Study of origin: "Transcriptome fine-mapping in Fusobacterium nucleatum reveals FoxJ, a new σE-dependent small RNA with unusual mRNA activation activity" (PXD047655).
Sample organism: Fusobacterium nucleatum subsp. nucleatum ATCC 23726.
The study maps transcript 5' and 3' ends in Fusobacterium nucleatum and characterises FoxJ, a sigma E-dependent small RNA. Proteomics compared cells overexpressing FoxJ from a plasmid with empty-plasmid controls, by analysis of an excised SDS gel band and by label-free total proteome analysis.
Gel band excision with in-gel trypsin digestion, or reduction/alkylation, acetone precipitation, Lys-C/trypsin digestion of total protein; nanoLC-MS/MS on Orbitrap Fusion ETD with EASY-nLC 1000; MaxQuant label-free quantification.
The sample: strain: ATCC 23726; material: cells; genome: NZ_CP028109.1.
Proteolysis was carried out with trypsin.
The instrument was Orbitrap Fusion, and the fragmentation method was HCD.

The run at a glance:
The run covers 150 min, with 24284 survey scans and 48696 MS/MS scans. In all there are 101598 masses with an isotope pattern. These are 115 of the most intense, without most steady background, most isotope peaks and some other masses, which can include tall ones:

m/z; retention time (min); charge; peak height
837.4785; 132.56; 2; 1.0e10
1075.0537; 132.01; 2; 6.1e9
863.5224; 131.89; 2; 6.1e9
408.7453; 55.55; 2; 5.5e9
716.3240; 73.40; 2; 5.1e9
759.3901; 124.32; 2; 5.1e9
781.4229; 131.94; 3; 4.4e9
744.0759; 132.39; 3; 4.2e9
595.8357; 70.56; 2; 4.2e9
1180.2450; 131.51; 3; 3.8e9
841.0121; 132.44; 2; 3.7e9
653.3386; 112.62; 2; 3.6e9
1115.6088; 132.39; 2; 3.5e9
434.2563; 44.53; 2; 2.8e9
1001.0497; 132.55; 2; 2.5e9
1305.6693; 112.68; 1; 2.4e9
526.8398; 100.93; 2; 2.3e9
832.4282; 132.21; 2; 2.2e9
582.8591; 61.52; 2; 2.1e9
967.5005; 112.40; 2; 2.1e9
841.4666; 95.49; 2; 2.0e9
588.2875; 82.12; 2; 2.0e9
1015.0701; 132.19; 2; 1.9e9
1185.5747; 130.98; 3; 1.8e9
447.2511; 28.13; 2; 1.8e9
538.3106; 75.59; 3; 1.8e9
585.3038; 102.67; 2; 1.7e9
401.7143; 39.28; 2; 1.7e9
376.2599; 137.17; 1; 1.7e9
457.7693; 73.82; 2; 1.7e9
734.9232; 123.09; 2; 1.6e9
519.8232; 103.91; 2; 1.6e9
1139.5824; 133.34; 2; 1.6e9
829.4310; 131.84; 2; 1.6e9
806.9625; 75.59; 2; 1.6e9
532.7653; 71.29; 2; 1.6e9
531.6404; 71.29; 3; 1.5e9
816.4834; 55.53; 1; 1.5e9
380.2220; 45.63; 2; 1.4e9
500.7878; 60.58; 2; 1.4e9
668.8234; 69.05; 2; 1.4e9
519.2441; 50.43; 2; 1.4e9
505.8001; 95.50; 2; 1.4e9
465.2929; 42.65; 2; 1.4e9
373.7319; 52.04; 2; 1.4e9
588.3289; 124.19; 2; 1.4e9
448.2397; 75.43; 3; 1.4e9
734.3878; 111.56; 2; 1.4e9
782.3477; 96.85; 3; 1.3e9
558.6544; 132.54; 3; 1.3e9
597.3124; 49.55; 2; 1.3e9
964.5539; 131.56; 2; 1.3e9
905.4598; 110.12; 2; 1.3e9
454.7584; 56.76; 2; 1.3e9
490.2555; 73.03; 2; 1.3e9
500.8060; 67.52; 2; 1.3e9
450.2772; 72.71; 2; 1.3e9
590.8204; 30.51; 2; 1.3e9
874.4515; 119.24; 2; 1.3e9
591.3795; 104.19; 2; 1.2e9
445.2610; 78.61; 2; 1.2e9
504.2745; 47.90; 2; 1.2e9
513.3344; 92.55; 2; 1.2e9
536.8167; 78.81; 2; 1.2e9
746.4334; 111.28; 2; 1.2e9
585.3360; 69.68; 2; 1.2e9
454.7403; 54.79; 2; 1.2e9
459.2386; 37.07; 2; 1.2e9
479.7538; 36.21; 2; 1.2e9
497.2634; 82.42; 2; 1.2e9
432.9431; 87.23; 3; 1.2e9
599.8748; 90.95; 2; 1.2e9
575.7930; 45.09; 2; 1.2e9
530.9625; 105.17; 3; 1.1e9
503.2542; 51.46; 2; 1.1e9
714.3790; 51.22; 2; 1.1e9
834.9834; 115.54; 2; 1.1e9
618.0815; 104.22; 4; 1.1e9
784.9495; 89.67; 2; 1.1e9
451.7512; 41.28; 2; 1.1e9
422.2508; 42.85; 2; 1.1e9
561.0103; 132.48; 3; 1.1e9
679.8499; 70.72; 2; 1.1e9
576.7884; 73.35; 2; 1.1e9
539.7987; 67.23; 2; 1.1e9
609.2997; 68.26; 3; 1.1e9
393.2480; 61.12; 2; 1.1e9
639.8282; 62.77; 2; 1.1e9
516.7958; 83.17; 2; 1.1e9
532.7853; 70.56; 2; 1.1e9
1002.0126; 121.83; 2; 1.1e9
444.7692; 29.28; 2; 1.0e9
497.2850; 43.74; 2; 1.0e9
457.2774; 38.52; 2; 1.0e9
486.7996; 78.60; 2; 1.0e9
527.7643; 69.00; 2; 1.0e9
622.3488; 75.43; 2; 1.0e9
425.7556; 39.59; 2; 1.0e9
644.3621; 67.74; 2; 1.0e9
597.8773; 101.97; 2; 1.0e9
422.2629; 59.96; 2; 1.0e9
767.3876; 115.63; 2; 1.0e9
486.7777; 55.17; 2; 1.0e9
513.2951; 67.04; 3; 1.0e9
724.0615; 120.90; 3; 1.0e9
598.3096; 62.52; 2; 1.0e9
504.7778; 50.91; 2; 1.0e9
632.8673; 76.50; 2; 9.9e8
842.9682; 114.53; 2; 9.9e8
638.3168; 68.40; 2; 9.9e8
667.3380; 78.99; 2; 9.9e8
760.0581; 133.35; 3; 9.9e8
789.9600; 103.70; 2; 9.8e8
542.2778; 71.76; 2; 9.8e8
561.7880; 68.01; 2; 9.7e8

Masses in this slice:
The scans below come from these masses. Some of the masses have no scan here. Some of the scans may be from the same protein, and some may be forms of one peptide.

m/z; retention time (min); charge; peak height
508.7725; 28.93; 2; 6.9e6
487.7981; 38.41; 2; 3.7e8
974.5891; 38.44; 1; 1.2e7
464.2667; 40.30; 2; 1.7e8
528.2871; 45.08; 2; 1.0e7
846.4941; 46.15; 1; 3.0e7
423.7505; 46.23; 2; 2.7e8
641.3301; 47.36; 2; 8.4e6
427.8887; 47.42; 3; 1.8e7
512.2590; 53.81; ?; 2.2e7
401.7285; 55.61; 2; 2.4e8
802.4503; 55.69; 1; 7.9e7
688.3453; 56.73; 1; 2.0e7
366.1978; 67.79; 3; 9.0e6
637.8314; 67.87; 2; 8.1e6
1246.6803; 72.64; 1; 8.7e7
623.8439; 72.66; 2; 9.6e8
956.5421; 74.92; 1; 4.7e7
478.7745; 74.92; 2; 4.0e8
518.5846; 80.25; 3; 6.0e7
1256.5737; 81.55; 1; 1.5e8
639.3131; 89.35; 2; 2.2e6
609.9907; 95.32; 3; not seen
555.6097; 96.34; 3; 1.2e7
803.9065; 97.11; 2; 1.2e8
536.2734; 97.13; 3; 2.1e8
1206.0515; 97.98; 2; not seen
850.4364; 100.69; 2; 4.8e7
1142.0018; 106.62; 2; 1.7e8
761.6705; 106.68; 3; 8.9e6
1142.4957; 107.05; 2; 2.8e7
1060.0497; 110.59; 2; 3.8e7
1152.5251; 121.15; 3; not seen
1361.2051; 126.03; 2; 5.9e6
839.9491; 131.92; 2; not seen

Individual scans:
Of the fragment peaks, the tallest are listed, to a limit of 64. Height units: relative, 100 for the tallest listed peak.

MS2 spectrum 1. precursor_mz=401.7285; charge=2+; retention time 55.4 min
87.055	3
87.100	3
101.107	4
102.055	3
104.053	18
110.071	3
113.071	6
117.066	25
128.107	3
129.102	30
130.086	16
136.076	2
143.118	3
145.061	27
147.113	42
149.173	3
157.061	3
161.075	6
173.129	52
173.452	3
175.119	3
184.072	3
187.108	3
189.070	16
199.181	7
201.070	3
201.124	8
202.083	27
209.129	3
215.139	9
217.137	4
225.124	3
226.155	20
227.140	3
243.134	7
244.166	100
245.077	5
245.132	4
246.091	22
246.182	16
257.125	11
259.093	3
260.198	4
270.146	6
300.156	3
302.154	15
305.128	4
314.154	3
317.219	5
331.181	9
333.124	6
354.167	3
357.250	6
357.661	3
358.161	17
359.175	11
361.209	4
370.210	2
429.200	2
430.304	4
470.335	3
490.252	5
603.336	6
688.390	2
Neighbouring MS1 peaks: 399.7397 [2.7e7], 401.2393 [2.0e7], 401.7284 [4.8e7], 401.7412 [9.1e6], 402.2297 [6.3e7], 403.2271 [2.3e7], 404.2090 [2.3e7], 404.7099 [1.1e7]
Peptide: SGGMLIPK
Confidence: 99%
Source protein: UDP-N-acetylglucosamine 4,6-dehydratase (pseB, D5RFG3)
Peak identities: 101.107 immonium K | 104.053 immonium M | 117.066 a2 | 129.102 y1-H2O | 130.086 y1-NH3 | 145.061 b2 | 147.113 y1 | 161.075 internal-GM-CO | 184.072 b3-H2O | 189.070 internal-GM | 202.083 b3 | 217.137 internal-ML-CO | 226.155 y2-H2O | 227.140 y2-NH3 | 244.166 y2 | 245.132 internal-ML | 246.091 internal-GGM | 302.154 internal-GML | 305.128 a4 | 333.124 b4 | 357.250 y3 | 359.175 internal-GGML | 470.335 y4

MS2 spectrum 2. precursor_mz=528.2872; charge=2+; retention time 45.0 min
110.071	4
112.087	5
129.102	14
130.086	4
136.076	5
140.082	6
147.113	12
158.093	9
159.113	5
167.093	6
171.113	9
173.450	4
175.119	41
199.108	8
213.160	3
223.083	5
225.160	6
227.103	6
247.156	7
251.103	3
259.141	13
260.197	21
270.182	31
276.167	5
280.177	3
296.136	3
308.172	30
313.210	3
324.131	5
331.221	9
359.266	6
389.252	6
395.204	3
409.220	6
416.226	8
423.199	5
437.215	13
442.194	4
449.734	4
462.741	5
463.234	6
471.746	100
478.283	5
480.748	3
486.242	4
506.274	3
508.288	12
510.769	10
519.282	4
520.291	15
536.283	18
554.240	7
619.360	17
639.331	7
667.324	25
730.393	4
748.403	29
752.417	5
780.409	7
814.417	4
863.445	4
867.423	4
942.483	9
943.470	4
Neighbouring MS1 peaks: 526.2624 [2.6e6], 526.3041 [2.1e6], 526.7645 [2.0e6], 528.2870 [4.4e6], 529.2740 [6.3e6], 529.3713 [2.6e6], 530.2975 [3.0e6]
Peptide: IH(+57.02)EVMITR
Confidence: 75%
Source protein: UDP-N-acetylglucosamine 4,6-dehydratase (pseB, D5RFG3), if the peptide is right
Peak identities: 110.071 immonium H | 112.087 immonium R-NH3 | 158.093 y1-NH3 | 175.119 y1 | 259.141 y2-NH3 | 276.167 y2 | 280.177 a2 | 296.136 internal-H(+57.02)E-CO | 308.172 b2 | 324.131 internal-H(+57.02)E | 389.252 y3 | 409.220 a3 | 423.199 internal-H(+57.02)EV | 437.215 b3 | 462.741 y7-H2O^2 | 463.234 y7-NH3^2 | 471.746 y7^2 | 508.288 a4 | 519.282 precursor-H2O^2 | 520.291 y4 | 536.283 b4 | 554.240 internal-H(+57.02)EVM | 619.360 y5 | 639.331 a5 | 667.324 b5 | 730.393 y6-H2O | 748.403 y6 | 752.417 a6 | 780.409 b6 | 863.445 b7-H2O | 942.483 y7

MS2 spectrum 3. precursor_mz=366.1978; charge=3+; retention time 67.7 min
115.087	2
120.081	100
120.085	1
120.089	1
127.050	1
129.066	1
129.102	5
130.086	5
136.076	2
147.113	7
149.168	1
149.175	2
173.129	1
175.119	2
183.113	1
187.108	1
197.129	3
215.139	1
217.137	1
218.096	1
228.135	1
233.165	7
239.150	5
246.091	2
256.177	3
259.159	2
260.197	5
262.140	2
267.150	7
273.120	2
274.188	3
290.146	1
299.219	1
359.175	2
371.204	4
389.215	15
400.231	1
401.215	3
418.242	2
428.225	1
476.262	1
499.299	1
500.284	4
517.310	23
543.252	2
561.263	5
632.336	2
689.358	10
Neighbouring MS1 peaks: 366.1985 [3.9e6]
Peptide: FFIGDVRDK
Confidence: 99%
Source protein: UDP-N-acetylglucosamine 4,6-dehydratase (pseB, D5RFG3)
Peak identities: 120.081 immonium F | 129.102 y1-H2O | 130.086 y1-NH3 | 147.113 y1 | 256.177 internal-VR | 259.159 y4^2 | 262.140 y2 | 267.150 a2 | 371.204 internal-DVR | 400.231 y3-H2O | 401.215 y3-NH3 | 418.242 y3 | 428.225 internal-GDVR | 499.299 y4-H2O | 500.284 y4-NH3 | 517.310 y4 | 632.336 y5 | 689.358 y6

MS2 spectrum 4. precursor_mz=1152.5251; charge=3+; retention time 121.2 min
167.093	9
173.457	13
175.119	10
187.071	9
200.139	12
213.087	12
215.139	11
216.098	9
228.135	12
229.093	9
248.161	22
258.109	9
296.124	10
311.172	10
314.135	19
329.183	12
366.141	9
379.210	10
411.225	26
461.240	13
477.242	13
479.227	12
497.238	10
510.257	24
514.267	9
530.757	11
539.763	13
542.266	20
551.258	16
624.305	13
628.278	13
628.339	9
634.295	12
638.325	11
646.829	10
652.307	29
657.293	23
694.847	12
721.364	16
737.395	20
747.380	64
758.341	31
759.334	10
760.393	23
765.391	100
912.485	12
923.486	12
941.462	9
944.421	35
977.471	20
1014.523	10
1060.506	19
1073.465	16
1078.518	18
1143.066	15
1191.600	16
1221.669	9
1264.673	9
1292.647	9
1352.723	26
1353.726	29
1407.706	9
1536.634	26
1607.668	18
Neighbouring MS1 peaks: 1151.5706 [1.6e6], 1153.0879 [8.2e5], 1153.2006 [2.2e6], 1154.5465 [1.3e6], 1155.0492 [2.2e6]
Peptide: unidentified

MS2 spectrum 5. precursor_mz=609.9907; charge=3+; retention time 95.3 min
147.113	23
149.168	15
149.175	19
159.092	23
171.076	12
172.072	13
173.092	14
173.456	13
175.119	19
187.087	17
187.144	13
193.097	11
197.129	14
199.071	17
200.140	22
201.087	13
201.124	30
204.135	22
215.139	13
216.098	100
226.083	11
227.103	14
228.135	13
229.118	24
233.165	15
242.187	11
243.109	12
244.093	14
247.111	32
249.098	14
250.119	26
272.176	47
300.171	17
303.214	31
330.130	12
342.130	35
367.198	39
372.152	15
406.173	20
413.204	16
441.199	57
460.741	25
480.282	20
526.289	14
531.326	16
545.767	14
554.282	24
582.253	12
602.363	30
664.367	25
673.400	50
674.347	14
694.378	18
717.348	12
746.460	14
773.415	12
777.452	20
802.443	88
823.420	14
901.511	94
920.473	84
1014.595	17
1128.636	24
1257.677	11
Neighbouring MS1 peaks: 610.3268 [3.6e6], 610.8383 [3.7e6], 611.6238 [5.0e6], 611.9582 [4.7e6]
Peptide: TNINGAENIVEAAIDRK
Confidence: 99%
Source protein: UDP-N-acetylglucosamine 4,6-dehydratase (pseB, D5RFG3)
Peak identities: 147.113 y1 | 199.071 b2-NH3 | 216.098 b2 | 243.109 internal-NGA | 303.214 y2 | 372.152 internal-NGAE | 531.326 y4 | 602.363 y5 | 673.400 y6 | 802.443 y7 | 901.511 y8 | 1014.595 y9 | 1128.636 y10 | 1257.677 y11
Likely also present: IWPEDVIYGK [z=2] - 204.135 y2 | 300.171 b2 | 367.198 y3 | 480.282 y4 | 694.378 y6 | 823.420 y7 | 920.473 y8

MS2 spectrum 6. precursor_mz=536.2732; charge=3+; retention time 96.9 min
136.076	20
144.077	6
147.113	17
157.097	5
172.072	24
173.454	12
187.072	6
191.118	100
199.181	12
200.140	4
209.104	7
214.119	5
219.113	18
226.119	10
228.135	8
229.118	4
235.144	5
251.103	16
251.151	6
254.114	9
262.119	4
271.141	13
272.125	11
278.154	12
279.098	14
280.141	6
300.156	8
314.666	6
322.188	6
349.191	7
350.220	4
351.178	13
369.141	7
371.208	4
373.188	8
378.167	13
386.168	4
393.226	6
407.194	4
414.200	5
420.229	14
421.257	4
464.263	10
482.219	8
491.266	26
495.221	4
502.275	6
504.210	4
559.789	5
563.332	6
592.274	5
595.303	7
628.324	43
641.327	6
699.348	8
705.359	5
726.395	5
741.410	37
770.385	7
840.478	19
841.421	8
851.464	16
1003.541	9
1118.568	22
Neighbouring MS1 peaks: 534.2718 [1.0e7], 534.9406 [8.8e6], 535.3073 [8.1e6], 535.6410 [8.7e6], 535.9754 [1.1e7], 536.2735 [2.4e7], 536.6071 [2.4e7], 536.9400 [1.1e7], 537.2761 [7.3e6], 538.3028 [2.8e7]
Peptide: AFNGVDYVIHAAAMK
Confidence: 99%
Source protein: UDP-N-acetylglucosamine 4,6-dehydratase (pseB, D5RFG3)
Peak identities: 136.076 immonium Y | 144.077 internal-NG-CO | 147.113 y1 | 157.097 internal-GV | 172.072 internal-NG | 191.118 a2 | 209.104 internal-HA | 214.119 internal-AAA | 219.113 b2 | 251.103 internal-DY-CO | 251.151 internal-IH | 262.119 internal-FN | 271.141 internal-NGV | 272.125 internal-GVD | 278.154 y2 | 279.098 internal-DY | 280.141 internal-HAA | 314.666 y6^2 | 322.188 internal-IHA | 349.191 y3 | 350.220 internal-VIH | 351.178 internal-HAAA | 371.208 y7^2 | 378.167 internal-VDY | 386.168 internal-NGVD | 393.226 internal-IHAA | 420.229 y4 | 421.257 internal-VIHA | 491.266 y5 | 502.275 y9^2 | 559.789 y10^2 | 628.324 y6 | 741.410 y7 | 840.478 y8 | 1003.541 y9 | 1118.568 y10

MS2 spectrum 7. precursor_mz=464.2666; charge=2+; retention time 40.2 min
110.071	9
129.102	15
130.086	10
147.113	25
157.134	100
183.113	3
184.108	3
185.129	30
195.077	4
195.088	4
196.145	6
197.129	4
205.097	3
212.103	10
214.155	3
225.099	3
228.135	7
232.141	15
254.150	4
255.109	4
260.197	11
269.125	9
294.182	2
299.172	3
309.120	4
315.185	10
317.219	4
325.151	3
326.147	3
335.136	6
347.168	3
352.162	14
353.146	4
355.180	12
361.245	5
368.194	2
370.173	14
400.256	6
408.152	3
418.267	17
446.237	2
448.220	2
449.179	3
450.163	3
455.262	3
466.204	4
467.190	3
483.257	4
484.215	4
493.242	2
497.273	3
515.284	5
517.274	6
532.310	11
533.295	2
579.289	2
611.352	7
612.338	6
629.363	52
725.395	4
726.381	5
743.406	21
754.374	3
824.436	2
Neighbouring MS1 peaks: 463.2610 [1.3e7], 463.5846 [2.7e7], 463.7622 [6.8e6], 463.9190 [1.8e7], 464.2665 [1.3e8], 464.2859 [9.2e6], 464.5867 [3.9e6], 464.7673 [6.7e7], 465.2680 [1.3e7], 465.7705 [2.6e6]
Peptide: ALNPNGTIK
Confidence: 99%
Source protein: UDP-N-acetylglucosamine 4,6-dehydratase (pseB, D5RFG3)
Peak identities: 129.102 y1-H2O | 130.086 y1-NH3 | 147.113 y1 | 157.134 a2 | 184.108 internal-NP-CO | 185.129 b2 | 212.103 internal-NP | 228.135 internal-LN | 260.197 y2 | 269.125 internal-PNG | 299.172 b3 | 315.185 y6^2 | 326.147 internal-NPN | 361.245 y3 | 370.173 internal-PNGT | 400.256 y4-H2O | 418.267 y4 | 455.262 precursor-H2O^2 | 483.257 internal-PNGTI | 493.242 b5-NH3 | 515.284 y5-NH3 | 532.310 y5 | 611.352 y6-H2O | 612.338 y6-NH3 | 629.363 y6 | 725.395 y7-H2O | 726.381 y7-NH3 | 743.406 y7

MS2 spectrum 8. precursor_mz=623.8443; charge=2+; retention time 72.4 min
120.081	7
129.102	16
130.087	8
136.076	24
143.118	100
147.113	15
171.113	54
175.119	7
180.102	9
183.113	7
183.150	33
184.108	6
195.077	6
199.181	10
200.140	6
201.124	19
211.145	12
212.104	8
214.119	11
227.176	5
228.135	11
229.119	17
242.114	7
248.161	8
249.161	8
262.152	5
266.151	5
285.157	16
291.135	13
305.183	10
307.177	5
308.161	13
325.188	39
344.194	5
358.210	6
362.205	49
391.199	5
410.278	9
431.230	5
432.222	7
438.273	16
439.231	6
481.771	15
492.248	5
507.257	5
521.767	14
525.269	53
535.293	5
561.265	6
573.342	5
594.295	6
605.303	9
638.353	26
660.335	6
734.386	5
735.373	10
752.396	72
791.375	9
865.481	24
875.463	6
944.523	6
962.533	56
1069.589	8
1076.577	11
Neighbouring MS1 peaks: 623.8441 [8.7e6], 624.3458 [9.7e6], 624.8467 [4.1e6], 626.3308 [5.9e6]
Peptide: AVNPINLYGGTK
Confidence: 99%
Source protein: UDP-N-acetylglucosamine 4,6-dehydratase (pseB, D5RFG3)
Peak identities: 129.102 y1-H2O | 130.087 y1-NH3 | 136.076 immonium Y | 143.118 a2 | 147.113 y1 | 171.113 b2 | 183.150 internal-PI-CO | 184.108 internal-NP-CO | 200.140 internal-IN-CO | 211.145 internal-PI | 212.104 internal-NP | 214.119 internal-VN | 228.135 internal-IN | 248.161 y2 | 285.157 b3 | 305.183 y3 | 325.188 internal-NPI | 344.194 y4-H2O | 362.205 y4 | 391.199 internal-NLY | 438.273 internal-PINL | 439.231 internal-NPIN | 481.771 y9^2 | 507.257 y5-H2O | 525.269 y5 | 638.353 y6 | 734.386 y7-H2O | 735.373 y7-NH3 | 752.396 y7 | 865.481 y8 | 944.523 y9-H2O | 962.533 y9 | 1076.577 y10

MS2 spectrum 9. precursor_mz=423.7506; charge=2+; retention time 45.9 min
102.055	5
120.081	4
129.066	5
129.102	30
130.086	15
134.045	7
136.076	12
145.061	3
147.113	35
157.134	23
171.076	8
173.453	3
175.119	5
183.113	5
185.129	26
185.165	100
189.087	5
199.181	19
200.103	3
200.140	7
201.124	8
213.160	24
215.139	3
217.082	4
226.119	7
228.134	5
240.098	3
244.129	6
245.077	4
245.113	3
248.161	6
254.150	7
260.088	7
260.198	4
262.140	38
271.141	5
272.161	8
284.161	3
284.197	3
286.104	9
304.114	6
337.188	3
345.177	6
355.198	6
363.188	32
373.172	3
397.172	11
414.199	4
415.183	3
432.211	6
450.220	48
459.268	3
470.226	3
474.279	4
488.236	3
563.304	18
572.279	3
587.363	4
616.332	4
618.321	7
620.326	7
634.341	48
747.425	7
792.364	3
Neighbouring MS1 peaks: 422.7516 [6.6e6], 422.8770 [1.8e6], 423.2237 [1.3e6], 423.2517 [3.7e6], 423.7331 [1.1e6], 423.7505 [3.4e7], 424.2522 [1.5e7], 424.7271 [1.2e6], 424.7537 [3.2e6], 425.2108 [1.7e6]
Peptide: VIALSTDK
Confidence: 99%
Source protein: UDP-N-acetylglucosamine 4,6-dehydratase (pseB, D5RFG3)
Peak identities: 129.102 y1-H2O | 130.086 y1-NH3 | 147.113 y1 | 157.134 internal-IA-CO | 171.076 internal-ST-H2O | 183.113 internal-LS-H2O | 185.129 internal-IA | 185.165 a2 | 189.087 internal-ST | 201.124 internal-LS | 213.160 b2 | 217.082 internal-TD | 244.129 y2-H2O | 245.113 y2-NH3 | 254.150 internal-ALS-H2O | 262.140 y2 | 272.161 internal-ALS | 284.197 b3 | 286.104 internal-STD-H2O | 304.114 internal-STD | 345.177 y3-H2O | 363.188 y3 | 432.211 y4-H2O | 450.220 y4 | 563.304 y5 | 616.332 y6-H2O | 634.341 y6 | 747.425 y7

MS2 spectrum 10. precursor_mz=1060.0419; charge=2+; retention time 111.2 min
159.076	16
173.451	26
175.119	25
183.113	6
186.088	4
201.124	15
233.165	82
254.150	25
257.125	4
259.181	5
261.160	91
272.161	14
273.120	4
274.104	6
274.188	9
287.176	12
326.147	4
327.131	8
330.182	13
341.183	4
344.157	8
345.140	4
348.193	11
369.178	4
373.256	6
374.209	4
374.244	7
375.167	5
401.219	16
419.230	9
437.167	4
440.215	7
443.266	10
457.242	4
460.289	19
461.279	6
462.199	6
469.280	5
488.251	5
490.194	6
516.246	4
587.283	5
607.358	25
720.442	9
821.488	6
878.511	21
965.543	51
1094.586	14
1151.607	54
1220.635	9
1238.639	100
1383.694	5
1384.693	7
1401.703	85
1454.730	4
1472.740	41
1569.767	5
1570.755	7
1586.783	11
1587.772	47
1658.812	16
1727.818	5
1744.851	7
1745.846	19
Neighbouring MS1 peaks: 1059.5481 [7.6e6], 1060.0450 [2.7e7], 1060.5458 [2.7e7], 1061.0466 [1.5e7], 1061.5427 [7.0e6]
Peptide: LFISAN(+0.98)AYSGESGTIFSVVR
Confidence: 98%
Source protein: UDP-N-acetylglucosamine 4,6-dehydratase (pseB, D5RFG3)
Peak identities: 159.076 internal-SA | 175.119 y1 | 183.113 internal-IS-H2O | 201.124 internal-IS | 233.165 a2 | 254.150 internal-ISA-H2O | 261.160 b2 | 272.161 internal-ISA | 274.104 internal-SAN(+0.98) | 274.188 y2 | 330.182 internal-FIS-H2O | 345.140 internal-SAN(+0.98)A | 348.193 internal-FIS | 373.256 y3 | 374.244 b3 | 419.230 internal-FISA | 437.167 internal-N(+0.98)AYS | 443.266 b4-H2O | 460.289 y4 | 461.279 b4 | 607.358 y5 | 720.442 y6 | 821.488 y7 | 878.511 y8 | 965.543 y9 | 1094.586 y10 | 1151.607 y11 | 1220.635 y12-H2O | 1238.639 y12 | 1383.694 y13-H2O | 1384.693 y13-H2O iso1 | 1401.703 y13 | 1454.730 y14-H2O | 1472.740 y14 | 1569.767 y15-H2O | 1570.755 y15-NH3 | 1587.772 y15 | 1658.812 y16 | 1727.818 y17-H2O | 1745.846 y17

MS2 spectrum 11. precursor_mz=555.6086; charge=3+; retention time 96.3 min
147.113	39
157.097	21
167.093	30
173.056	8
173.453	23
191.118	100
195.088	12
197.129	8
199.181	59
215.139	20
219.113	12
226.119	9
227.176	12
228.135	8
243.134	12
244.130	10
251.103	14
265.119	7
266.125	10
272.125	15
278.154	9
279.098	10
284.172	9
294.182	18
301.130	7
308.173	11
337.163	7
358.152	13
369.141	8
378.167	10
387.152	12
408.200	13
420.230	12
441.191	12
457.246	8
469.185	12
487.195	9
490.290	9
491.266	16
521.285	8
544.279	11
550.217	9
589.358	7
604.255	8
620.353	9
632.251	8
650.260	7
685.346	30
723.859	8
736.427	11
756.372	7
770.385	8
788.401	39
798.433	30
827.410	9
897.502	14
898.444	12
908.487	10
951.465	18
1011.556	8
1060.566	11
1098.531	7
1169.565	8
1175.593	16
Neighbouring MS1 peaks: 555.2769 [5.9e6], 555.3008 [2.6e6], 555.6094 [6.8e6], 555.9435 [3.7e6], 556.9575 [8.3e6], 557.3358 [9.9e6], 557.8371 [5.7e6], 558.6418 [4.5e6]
Peptide: AFDGVDYVIH(+57.02)AAAMK
Confidence: 90%
Source protein: UDP-N-acetylglucosamine 4,6-dehydratase (pseB, D5RFG3) (or a close relative)
Peak identities: 147.113 y1 | 191.118 a2 | 219.113 b2 | 272.125 internal-DGV | 278.154 y2 | 337.163 internal-H(+57.02)AA | 378.167 internal-VDY | 387.152 internal-DGVD | 408.200 internal-H(+57.02)AAA | 420.230 y4 | 491.266 y5 | 685.346 y6 | 723.859 y13^2 | 798.433 y7 | 897.502 y8 | 1060.566 y9 | 1175.593 y10

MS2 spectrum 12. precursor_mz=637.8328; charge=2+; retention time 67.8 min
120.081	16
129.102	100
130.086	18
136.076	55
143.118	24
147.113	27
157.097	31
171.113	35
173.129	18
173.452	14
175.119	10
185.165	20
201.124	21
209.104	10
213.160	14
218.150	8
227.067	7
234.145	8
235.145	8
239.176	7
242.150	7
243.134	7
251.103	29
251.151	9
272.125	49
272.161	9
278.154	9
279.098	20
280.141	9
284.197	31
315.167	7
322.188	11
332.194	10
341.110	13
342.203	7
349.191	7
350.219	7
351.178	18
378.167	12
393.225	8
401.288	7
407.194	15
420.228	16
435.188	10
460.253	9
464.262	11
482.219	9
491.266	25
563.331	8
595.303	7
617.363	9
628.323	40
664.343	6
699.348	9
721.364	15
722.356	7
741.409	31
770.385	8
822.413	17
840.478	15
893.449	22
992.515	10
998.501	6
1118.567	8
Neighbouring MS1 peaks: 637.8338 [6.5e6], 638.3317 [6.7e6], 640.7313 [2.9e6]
Relative to scan 6, this peptide measures about 332.15 Da lighter. Shared peaks include that scan's y2, y3, y4, y5, y6, y7, y8 and y10.
Peptide: GVDYVIHAAAMK
Confidence: 99%
Source protein: UDP-N-acetylglucosamine 4,6-dehydratase (pseB, D5RFG3)
Peak identities: 129.102 a2 | 130.086 y1-NH3 | 136.076 immonium Y | 147.113 y1 | 157.097 b2 | 185.165 internal-VI-CO | 209.104 internal-HA | 213.160 internal-VI | 251.103 internal-DY-CO | 251.151 internal-IH | 272.125 b3 | 278.154 y2 | 279.098 internal-DY | 280.141 internal-HAA | 322.188 internal-IHA | 349.191 y3 | 350.219 internal-VIH | 351.178 internal-HAAA | 378.167 internal-VDY | 393.225 internal-IHAA | 407.194 a4 | 420.228 y4 | 435.188 b4 | 491.266 y5 | 628.323 y6 | 741.409 y7 | 840.478 y8 | 1118.567 y10

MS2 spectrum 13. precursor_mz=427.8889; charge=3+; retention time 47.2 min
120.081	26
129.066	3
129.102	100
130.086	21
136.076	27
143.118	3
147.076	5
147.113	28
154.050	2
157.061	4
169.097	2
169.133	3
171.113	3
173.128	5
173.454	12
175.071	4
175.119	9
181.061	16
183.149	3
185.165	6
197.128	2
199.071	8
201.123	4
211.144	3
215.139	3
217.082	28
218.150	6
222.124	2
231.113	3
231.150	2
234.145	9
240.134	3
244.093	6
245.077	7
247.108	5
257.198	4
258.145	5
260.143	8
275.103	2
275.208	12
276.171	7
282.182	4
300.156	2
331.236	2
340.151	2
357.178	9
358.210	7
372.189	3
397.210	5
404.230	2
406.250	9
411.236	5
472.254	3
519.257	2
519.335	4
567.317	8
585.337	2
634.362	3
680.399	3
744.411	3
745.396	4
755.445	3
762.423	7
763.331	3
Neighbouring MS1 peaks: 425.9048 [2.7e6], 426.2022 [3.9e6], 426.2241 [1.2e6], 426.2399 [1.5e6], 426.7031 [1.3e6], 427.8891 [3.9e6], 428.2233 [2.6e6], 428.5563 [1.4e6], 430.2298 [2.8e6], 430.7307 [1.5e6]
Peptide: DEFKQDLMKK
Confidence: 99%
Source protein: UDP-N-acetylglucosamine 4,6-dehydratase (pseB, D5RFG3)
Peak identities: 120.081 immonium F | 129.102 y1-H2O | 130.086 y1-NH3 | 147.113 y1 | 217.082 a2 | 245.077 b2 | 257.198 y2-H2O | 275.208 y2 | 357.178 internal-QDL | 372.189 internal-KQD | 404.230 internal-FKQ | 406.250 y3 | 519.257 internal-FKQD | 519.335 y4 | 634.362 y5 | 744.411 y6-H2O | 745.396 y6-NH3 | 762.423 y6 | 763.331 b6

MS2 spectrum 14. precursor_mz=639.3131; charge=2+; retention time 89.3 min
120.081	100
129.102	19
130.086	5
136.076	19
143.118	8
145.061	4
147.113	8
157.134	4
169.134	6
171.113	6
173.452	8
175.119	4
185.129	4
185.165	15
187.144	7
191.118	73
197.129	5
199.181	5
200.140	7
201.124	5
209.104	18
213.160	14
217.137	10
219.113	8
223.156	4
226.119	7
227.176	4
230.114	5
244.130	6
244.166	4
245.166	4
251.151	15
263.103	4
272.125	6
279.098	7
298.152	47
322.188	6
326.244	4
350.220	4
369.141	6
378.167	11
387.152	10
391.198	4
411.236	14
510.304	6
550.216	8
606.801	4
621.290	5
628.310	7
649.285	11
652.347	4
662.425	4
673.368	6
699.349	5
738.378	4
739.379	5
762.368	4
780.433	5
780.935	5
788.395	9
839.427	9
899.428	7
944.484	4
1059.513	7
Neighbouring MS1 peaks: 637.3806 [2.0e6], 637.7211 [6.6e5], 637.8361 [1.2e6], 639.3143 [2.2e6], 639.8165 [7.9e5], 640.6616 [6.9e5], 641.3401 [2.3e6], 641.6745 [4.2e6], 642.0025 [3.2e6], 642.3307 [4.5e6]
Against scan 11, this peptide measures about 387.19 Da lighter. Recurring here: that scan's b2. Shifted by that mass: that scan's y6 to 298.152 (y3 here), y7 to 411.236 (y4 here), y8 to 510.304 (y5 here), y9 to 673.368 (y6 here), y10 to 788.395 (y7 here).
Peptide: AFDGVDYVIHAA
Confidence: 99%
Source protein: UDP-N-acetylglucosamine 4,6-dehydratase (pseB, D5RFG3) (or a close relative)
Peak identities: 120.081 immonium F | 136.076 immonium Y | 185.165 internal-VI-CO | 191.118 a2 | 209.104 internal-HA | 213.160 internal-VI | 219.113 b2 | 223.156 internal-IH-CO | 251.151 internal-IH | 263.103 internal-FD | 272.125 internal-DGV | 279.098 internal-DY | 298.152 y3 | 322.188 internal-IHA | 350.220 internal-VIH | 378.167 internal-VDY | 387.152 internal-DGVD | 411.236 y4 | 510.304 y5 | 673.368 y6 | 788.395 y7 | 944.484 y9 | 1059.513 y10

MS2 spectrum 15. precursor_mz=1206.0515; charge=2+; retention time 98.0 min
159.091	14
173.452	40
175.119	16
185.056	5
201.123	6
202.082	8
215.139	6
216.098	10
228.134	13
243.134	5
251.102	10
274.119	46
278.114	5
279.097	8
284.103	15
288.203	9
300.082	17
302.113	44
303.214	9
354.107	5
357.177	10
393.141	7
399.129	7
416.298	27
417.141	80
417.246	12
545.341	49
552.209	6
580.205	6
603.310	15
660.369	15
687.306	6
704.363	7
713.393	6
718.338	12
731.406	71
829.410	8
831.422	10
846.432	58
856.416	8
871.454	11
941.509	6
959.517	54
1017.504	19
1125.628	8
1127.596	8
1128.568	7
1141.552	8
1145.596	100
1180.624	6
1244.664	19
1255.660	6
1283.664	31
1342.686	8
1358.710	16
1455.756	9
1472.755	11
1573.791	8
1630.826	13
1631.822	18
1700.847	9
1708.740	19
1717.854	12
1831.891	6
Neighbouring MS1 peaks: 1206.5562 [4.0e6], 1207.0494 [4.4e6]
Peptide: DWDYNSGTNNVWLDADELRK
Confidence: 99%
Source protein: UDP-N-acetylglucosamine 4,6-dehydratase (pseB, D5RFG3)
Peak identities: 159.091 immonium W | 202.082 internal-NS | 215.139 internal-EL-CO | 216.098 internal-TN | 243.134 internal-EL | 251.102 internal-DY-CO | 274.119 a2 | 278.114 internal-YN | 279.097 internal-DY | 284.103 b2-H2O | 302.113 b2 | 303.214 y2 | 393.141 internal-DYN | 399.129 b3-H2O | 416.298 y3 | 417.141 b3 | 545.341 y4 | 552.209 a4 | 580.205 b4 | 660.369 y5 | 713.393 y6-H2O | 731.406 y6 | 829.410 y7-NH3 | 846.432 y7 | 941.509 y8-H2O | 959.517 y8 | 1127.596 y9-H2O | 1128.568 y9-NH3 | 1145.596 y9 | 1244.664 y10 | 1358.710 y11 | 1472.755 y12 | 1573.791 y13 | 1630.826 y14 | 1631.822 y14 iso1 | 1717.854 y15 | 1831.891 y16

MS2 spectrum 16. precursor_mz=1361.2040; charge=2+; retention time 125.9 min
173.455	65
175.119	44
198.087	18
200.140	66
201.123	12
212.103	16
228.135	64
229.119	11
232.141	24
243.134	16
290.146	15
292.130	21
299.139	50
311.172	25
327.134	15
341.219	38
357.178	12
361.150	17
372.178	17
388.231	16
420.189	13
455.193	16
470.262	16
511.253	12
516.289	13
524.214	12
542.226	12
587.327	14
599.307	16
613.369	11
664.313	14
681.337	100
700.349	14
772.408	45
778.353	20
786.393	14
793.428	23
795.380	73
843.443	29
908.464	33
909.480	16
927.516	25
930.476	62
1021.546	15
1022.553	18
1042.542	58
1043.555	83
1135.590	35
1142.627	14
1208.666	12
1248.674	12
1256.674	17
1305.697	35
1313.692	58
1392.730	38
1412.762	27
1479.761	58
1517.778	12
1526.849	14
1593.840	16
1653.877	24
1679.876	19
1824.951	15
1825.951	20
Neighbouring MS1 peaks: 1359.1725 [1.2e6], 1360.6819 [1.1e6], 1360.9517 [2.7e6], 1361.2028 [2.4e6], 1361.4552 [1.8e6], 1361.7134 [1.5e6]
Peptide: not identified

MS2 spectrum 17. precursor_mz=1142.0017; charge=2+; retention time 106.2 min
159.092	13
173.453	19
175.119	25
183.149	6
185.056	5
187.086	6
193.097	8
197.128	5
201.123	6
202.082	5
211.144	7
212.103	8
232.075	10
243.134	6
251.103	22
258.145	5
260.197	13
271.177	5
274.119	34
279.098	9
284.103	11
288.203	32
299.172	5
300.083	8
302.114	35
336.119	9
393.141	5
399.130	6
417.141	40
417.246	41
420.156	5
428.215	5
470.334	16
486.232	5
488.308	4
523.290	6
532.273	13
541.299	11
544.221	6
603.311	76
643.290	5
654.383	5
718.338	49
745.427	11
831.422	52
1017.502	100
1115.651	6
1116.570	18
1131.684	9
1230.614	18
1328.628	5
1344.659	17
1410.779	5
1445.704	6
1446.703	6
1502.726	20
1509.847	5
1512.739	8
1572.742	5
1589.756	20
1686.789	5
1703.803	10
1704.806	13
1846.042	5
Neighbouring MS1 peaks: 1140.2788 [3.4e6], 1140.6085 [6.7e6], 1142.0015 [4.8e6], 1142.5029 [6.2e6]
Against scan 15, the neutral mass is about 128.10 Da lighter. Shared peaks include that scan's b2 and b3. Moved by the same mass: that scan's y2 to 175.119 (y1 here), y3 to 288.203 (y2 here), y4 to 417.246 (y3 here), y5 to 532.273 (y4 here), y6 to 603.311 (y5 here).
Peptide: DWDYNSGTNNVWLDADELR
Confidence: 99%
Source protein: UDP-N-acetylglucosamine 4,6-dehydratase (pseB, D5RFG3)
Peak identities: 159.092 immonium W | 175.119 y1 | 202.082 internal-NS | 243.134 internal-EL | 251.103 internal-DY-CO | 271.177 y2-NH3 | 274.119 a2 | 279.098 internal-DY | 284.103 b2-H2O | 288.203 y2 | 302.114 b2 | 393.141 internal-DYN | 399.130 b3-H2O | 417.141 b3 | 417.246 y3 | 486.232 internal-WLDA | 532.273 y4 | 603.311 y5 | 718.338 y6 | 831.422 y7 | 1017.502 y8 | 1116.570 y9 | 1230.614 y10 | 1344.659 y11 | 1445.704 y12 | 1446.703 y12 iso1 | 1502.726 y13 | 1572.742 y14-NH3 | 1589.756 y14 | 1686.789 y15-NH3 | 1703.803 y15 | 1704.806 y15 iso1

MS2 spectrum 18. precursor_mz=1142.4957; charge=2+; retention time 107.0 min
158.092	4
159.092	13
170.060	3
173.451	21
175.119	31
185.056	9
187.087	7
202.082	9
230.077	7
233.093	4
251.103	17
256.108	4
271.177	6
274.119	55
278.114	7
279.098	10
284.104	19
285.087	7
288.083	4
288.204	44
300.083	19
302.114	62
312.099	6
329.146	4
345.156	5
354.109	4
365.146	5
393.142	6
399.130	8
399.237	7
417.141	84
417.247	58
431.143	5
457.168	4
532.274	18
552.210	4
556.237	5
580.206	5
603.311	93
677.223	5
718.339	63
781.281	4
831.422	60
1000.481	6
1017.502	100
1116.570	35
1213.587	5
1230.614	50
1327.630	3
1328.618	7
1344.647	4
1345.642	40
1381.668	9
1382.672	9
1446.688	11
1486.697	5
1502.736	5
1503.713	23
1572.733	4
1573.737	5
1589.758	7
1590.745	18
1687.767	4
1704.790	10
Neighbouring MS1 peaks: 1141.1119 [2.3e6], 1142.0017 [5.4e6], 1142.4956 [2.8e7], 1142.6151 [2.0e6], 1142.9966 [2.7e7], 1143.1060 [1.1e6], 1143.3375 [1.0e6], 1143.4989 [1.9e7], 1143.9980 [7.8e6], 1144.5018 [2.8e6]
Relative to scan 17, the neutral mass is about 0.99 Da heavier. The peaks in common include that scan's y3, y4, y5, y6, y7, y8, y9 and y10. Moved by the same mass: that scan's y11 to 1345.642, y12 to 1446.688, y13 to 1503.713, y14 to 1590.745, y15 to 1704.790.
Peptide: DWDYNSGTN(+0.98)NVWLDADELR
Confidence: 98%
Source protein: UDP-N-acetylglucosamine 4,6-dehydratase (pseB, D5RFG3)
Peak identities: 158.092 y1-NH3 | 159.092 immonium W | 175.119 y1 | 202.082 internal-NS | 230.077 internal-N(+0.98)N | 251.103 internal-DY-CO | 271.177 y2-NH3 | 274.119 a2 | 278.114 internal-YN | 279.098 internal-DY | 284.104 b2-H2O | 288.204 y2 | 302.114 b2 | 329.146 internal-N(+0.98)NV | 365.146 internal-YNS | 393.142 internal-DYN | 399.130 b3-H2O | 399.237 y3-H2O | 417.141 b3 | 417.247 y3 | 431.143 internal-DADE | 532.274 y4 | 552.210 a4 | 580.206 b4 | 603.311 y5 | 677.223 b5-NH3 | 718.339 y6 | 781.281 b6 | 831.422 y7 | 1000.481 y8-NH3 | 1017.502 y8 | 1116.570 y9 | 1213.587 y10-NH3 | 1230.614 y10 | 1327.630 y11-H2O | 1328.618 y11-NH3 | 1345.642 y11 | 1446.688 y12 | 1486.697 y13-NH3 | 1503.713 y13 | 1572.733 y14-H2O | 1573.737 y14-H2O iso1 | 1590.745 y14 | 1687.767 y15-NH3 | 1704.790 y15

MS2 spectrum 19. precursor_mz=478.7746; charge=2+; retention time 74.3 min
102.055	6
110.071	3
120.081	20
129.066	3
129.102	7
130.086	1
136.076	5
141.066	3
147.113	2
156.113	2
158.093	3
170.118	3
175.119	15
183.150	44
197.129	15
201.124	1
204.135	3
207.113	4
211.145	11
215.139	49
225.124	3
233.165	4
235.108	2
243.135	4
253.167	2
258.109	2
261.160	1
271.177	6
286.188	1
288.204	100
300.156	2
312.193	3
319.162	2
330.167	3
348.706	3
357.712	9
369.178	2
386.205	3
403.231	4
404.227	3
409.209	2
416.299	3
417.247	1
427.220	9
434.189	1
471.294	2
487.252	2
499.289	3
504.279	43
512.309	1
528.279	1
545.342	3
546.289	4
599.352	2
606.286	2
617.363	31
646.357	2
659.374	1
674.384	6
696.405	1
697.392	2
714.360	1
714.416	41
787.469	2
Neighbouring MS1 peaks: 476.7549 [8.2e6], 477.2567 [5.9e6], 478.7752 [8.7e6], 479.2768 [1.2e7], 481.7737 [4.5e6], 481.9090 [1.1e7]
Peptide: ELPITDLR
Confidence: 99%
Source protein: UDP-N-acetylglucosamine 4,6-dehydratase (pseB, D5RFG3)
Peak identities: 102.055 a1 | 158.093 y1-NH3 | 175.119 y1 | 183.150 internal-LP-CO | 211.145 internal-LP | 215.139 a2 | 225.124 b2-H2O | 243.135 b2 | 271.177 y2-NH3 | 288.204 y2 | 312.193 a3 | 330.167 internal-ITD | 348.706 y6-H2O^2 | 357.712 y6^2 | 386.205 y3-NH3 | 403.231 y3 | 427.220 internal-PITD | 487.252 y4-NH3 | 504.279 y4 | 599.352 y5-H2O | 617.363 y5 | 696.405 y6-H2O | 697.392 y6-NH3 | 714.416 y6

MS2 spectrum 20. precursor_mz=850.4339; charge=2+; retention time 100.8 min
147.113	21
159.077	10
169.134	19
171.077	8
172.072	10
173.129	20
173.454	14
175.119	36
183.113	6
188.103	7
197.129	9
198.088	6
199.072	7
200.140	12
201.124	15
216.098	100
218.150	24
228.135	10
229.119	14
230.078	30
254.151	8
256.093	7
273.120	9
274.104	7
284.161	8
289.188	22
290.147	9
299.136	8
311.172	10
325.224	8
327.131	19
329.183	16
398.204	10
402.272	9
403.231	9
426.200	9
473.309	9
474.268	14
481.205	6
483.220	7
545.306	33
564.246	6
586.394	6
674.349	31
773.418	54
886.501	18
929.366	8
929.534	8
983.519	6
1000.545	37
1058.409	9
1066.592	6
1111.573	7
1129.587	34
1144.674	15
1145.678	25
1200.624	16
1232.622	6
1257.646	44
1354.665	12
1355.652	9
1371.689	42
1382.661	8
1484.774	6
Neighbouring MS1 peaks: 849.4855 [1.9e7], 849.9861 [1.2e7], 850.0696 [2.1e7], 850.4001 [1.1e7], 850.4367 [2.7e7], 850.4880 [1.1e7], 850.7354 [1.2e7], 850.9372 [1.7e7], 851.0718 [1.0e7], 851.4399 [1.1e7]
Against scan 5, this peptide measures about 128.10 Da lighter. Recurring here: that scan's b2. Moved by the same mass: that scan's y2 to 175.119 (y1 here), y4 to 403.231 (y3 here), y5 to 474.268 (y4 here), y6 to 545.306 (y5 here), y7 to 674.349 (y6 here).
Peptide: TNINGAENIVEAAIDR
Confidence: 99%
Source protein: UDP-N-acetylglucosamine 4,6-dehydratase (pseB, D5RFG3)
Peak identities: 172.072 internal-NG | 175.119 y1 | 188.103 a2 | 198.088 b2-H2O | 199.072 b2-NH3 | 200.140 internal-NI-CO | 201.124 internal-VE-CO | 216.098 b2 | 228.135 internal-NI | 229.119 internal-VE | 273.120 y2-NH3 | 290.147 y2 | 311.172 b3-H2O | 329.183 b3 | 403.231 y3 | 426.200 b4-NH3 | 474.268 y4 | 483.220 b5-NH3 | 545.306 y5 | 674.349 y6 | 773.418 y7 | 886.501 y8 | 983.519 y9-NH3 | 1000.545 y9 | 1111.573 y10-H2O | 1129.587 y10 | 1200.624 y11 | 1257.646 y12 | 1354.665 y13-NH3 | 1371.689 y13 | 1484.774 y14

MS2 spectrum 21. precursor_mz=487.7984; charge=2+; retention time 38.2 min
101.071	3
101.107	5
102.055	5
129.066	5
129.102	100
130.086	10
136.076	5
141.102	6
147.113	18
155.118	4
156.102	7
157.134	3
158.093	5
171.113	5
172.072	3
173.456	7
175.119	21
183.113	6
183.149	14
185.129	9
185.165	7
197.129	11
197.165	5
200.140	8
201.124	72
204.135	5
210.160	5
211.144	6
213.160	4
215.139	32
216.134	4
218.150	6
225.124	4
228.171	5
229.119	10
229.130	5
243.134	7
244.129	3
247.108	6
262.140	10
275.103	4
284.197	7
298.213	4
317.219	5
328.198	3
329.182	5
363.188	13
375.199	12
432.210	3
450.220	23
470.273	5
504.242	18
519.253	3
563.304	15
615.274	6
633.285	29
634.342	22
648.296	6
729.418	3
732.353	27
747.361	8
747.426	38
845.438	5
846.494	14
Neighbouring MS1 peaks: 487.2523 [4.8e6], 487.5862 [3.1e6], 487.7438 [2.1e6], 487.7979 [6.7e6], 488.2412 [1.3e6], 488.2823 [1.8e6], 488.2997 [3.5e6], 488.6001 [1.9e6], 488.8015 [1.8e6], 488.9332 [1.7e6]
Compared with scan 9, this peptide measures about 128.10 Da heavier. The peaks in common include scan 9's y1, y2, y3, y4, y5, y6 and y7.
Peptide: KVIALSTDK
Confidence: 99%
Source protein: UDP-N-acetylglucosamine 4,6-dehydratase (pseB, D5RFG3)
Peak identities: 101.107 a1 | 129.102 y1-H2O | 130.086 y1-NH3 | 147.113 y1 | 210.160 b2-H2O | 211.144 b2-NH3 | 228.171 b2 | 244.129 y2-H2O | 262.140 y2 | 284.197 internal-VIA | 298.213 internal-IAL | 363.188 y3 | 432.210 y4-H2O | 450.220 y4 | 563.304 y5 | 634.342 y6 | 729.418 y7-H2O | 747.426 y7 | 846.494 y8

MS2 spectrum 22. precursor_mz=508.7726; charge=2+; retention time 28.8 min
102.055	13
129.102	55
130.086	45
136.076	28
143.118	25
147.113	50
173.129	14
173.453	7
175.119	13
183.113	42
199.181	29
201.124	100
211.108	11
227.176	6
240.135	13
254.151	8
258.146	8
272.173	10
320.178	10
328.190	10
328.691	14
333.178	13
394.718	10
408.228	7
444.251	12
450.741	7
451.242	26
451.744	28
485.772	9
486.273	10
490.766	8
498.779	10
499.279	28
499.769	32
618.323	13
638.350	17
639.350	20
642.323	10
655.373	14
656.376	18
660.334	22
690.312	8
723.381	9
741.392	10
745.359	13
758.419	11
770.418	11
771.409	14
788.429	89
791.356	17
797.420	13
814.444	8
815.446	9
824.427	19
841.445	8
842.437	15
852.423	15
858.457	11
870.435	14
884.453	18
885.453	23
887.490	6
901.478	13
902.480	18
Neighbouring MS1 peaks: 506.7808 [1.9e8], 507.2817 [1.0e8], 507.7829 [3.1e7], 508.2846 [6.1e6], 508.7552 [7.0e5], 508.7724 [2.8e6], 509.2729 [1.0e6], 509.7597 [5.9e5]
Peptide: EVGIREGEK
Confidence: 99%
Source protein: UDP-N-acetylglucosamine 4,6-dehydratase (pseB, D5RFG3)
Peak identities: 102.055 a1 | 129.102 y1-H2O | 130.086 y1-NH3 | 147.113 y1 | 201.124 a2 | 211.108 b2-H2O | 258.146 a3 | 333.178 y3 | 394.718 y7^2 | 444.251 y8^2 | 499.769 precursor-H2O^2 | 618.323 y5 | 723.381 b7-H2O | 741.392 b7 | 770.418 y7-H2O | 771.409 y7-NH3 | 788.429 y7 | 842.437 a8 | 852.423 b8-H2O | 870.435 b8 | 887.490 y8

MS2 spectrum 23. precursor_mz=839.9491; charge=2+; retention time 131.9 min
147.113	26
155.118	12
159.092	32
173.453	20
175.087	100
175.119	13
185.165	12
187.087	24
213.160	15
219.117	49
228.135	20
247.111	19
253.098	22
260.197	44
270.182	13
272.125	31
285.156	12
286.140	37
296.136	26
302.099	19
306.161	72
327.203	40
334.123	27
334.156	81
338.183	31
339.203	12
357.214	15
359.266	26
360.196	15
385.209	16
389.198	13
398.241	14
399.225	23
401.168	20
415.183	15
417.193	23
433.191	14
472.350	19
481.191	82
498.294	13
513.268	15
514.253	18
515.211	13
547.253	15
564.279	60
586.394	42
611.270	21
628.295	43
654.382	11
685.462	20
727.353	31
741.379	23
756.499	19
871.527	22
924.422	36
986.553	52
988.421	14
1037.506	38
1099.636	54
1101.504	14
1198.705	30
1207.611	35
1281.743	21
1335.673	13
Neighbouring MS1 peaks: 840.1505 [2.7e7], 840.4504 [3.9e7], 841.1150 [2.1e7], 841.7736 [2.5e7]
Peptide: FWM(+15.99)VLDDAVNLVLK
Confidence: 99%
Source protein: UDP-N-acetylglucosamine 4,6-dehydratase (pseB, D5RFG3)
Peak identities: 147.113 y1 | 159.092 immonium W | 260.197 y2 | 285.156 internal-AVN | 286.140 internal-DAV | 302.099 internal-DDA | 306.161 a2 | 327.203 internal-VNL | 334.156 b2 | 359.266 y3 | 360.196 internal-M(+15.99)VL | 398.241 internal-AVNL | 401.168 internal-DDAV | 415.183 internal-LDDA | 417.193 b3-CH4SO | 433.191 internal-WM(+15.99)V | 472.350 y4 | 481.191 b3 | 586.394 y5 | 685.462 y6 | 756.499 y7 | 871.527 y8 | 986.553 y9 | 1099.636 y10 | 1198.705 y11 | 1281.743 y12-CH4SO

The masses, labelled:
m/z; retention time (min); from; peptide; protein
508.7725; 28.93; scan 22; EVGIREGEK; pseB
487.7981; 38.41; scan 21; KVIALSTDK; pseB
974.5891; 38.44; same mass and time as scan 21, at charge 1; KVIALSTDK; pseB
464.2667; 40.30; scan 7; ALNPNGTIK; pseB
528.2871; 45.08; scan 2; IH(+57.02)EVMITR (uncertain); pseB, if the peptide is right
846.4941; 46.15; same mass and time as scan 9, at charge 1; VIALSTDK; pseB
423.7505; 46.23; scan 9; VIALSTDK; pseB
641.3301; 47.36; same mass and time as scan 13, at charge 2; DEFKQDLMKK; pseB
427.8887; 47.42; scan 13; DEFKQDLMKK; pseB
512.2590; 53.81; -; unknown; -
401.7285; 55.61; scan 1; SGGMLIPK; pseB
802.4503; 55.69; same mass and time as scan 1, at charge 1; SGGMLIPK; pseB
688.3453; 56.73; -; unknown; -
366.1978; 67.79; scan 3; FFIGDVRDK; pseB
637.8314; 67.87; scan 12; GVDYVIHAAAMK; pseB
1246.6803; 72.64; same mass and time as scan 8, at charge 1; AVNPINLYGGTK; pseB
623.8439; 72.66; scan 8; AVNPINLYGGTK; pseB
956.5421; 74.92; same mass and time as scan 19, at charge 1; ELPITDLR; pseB
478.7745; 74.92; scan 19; ELPITDLR; pseB
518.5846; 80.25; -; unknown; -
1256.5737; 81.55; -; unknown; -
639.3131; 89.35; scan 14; AFDGVDYVIHAA; pseB (or a close relative)
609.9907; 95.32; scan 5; TNINGAENIVEAAIDRK; pseB
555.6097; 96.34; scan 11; AFDGVDYVIH(+57.02)AAAMK; pseB (or a close relative)
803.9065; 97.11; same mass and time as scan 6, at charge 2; AFNGVDYVIHAAAMK; pseB
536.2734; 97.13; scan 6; AFNGVDYVIHAAAMK; pseB
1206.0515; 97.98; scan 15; DWDYNSGTNNVWLDADELRK; pseB
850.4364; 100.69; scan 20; TNINGAENIVEAAIDR; pseB
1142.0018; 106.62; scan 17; DWDYNSGTNNVWLDADELR; pseB
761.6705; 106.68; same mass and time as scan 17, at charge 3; DWDYNSGTNNVWLDADELR; pseB
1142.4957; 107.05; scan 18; DWDYNSGTN(+0.98)NVWLDADELR; pseB
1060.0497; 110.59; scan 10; LFISAN(+0.98)AYSGESGTIFSVVR; pseB
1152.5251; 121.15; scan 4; unknown; -
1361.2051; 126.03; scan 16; unknown; -
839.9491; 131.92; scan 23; FWM(+15.99)VLDDAVNLVLK; pseB

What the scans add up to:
- Scans 1, 3, 5, 6, 7, 8, 9, 10, 11, 12, 13, 14, 15, 17, 18, 19, 20, 21, 22 and 23: 19 peptides of UDP-N-acetylglucosamine 4,6-dehydratase (pseB, D5RFG3). These scans cover residues 39-48, 64-72, 78-92, 107-123, 126-146, 152-171, 196-203, 207-220, 246-263 and 300-327 of its 336 residues. 2 of the peptides could also come from a close relative. Scan 2 may belong here too.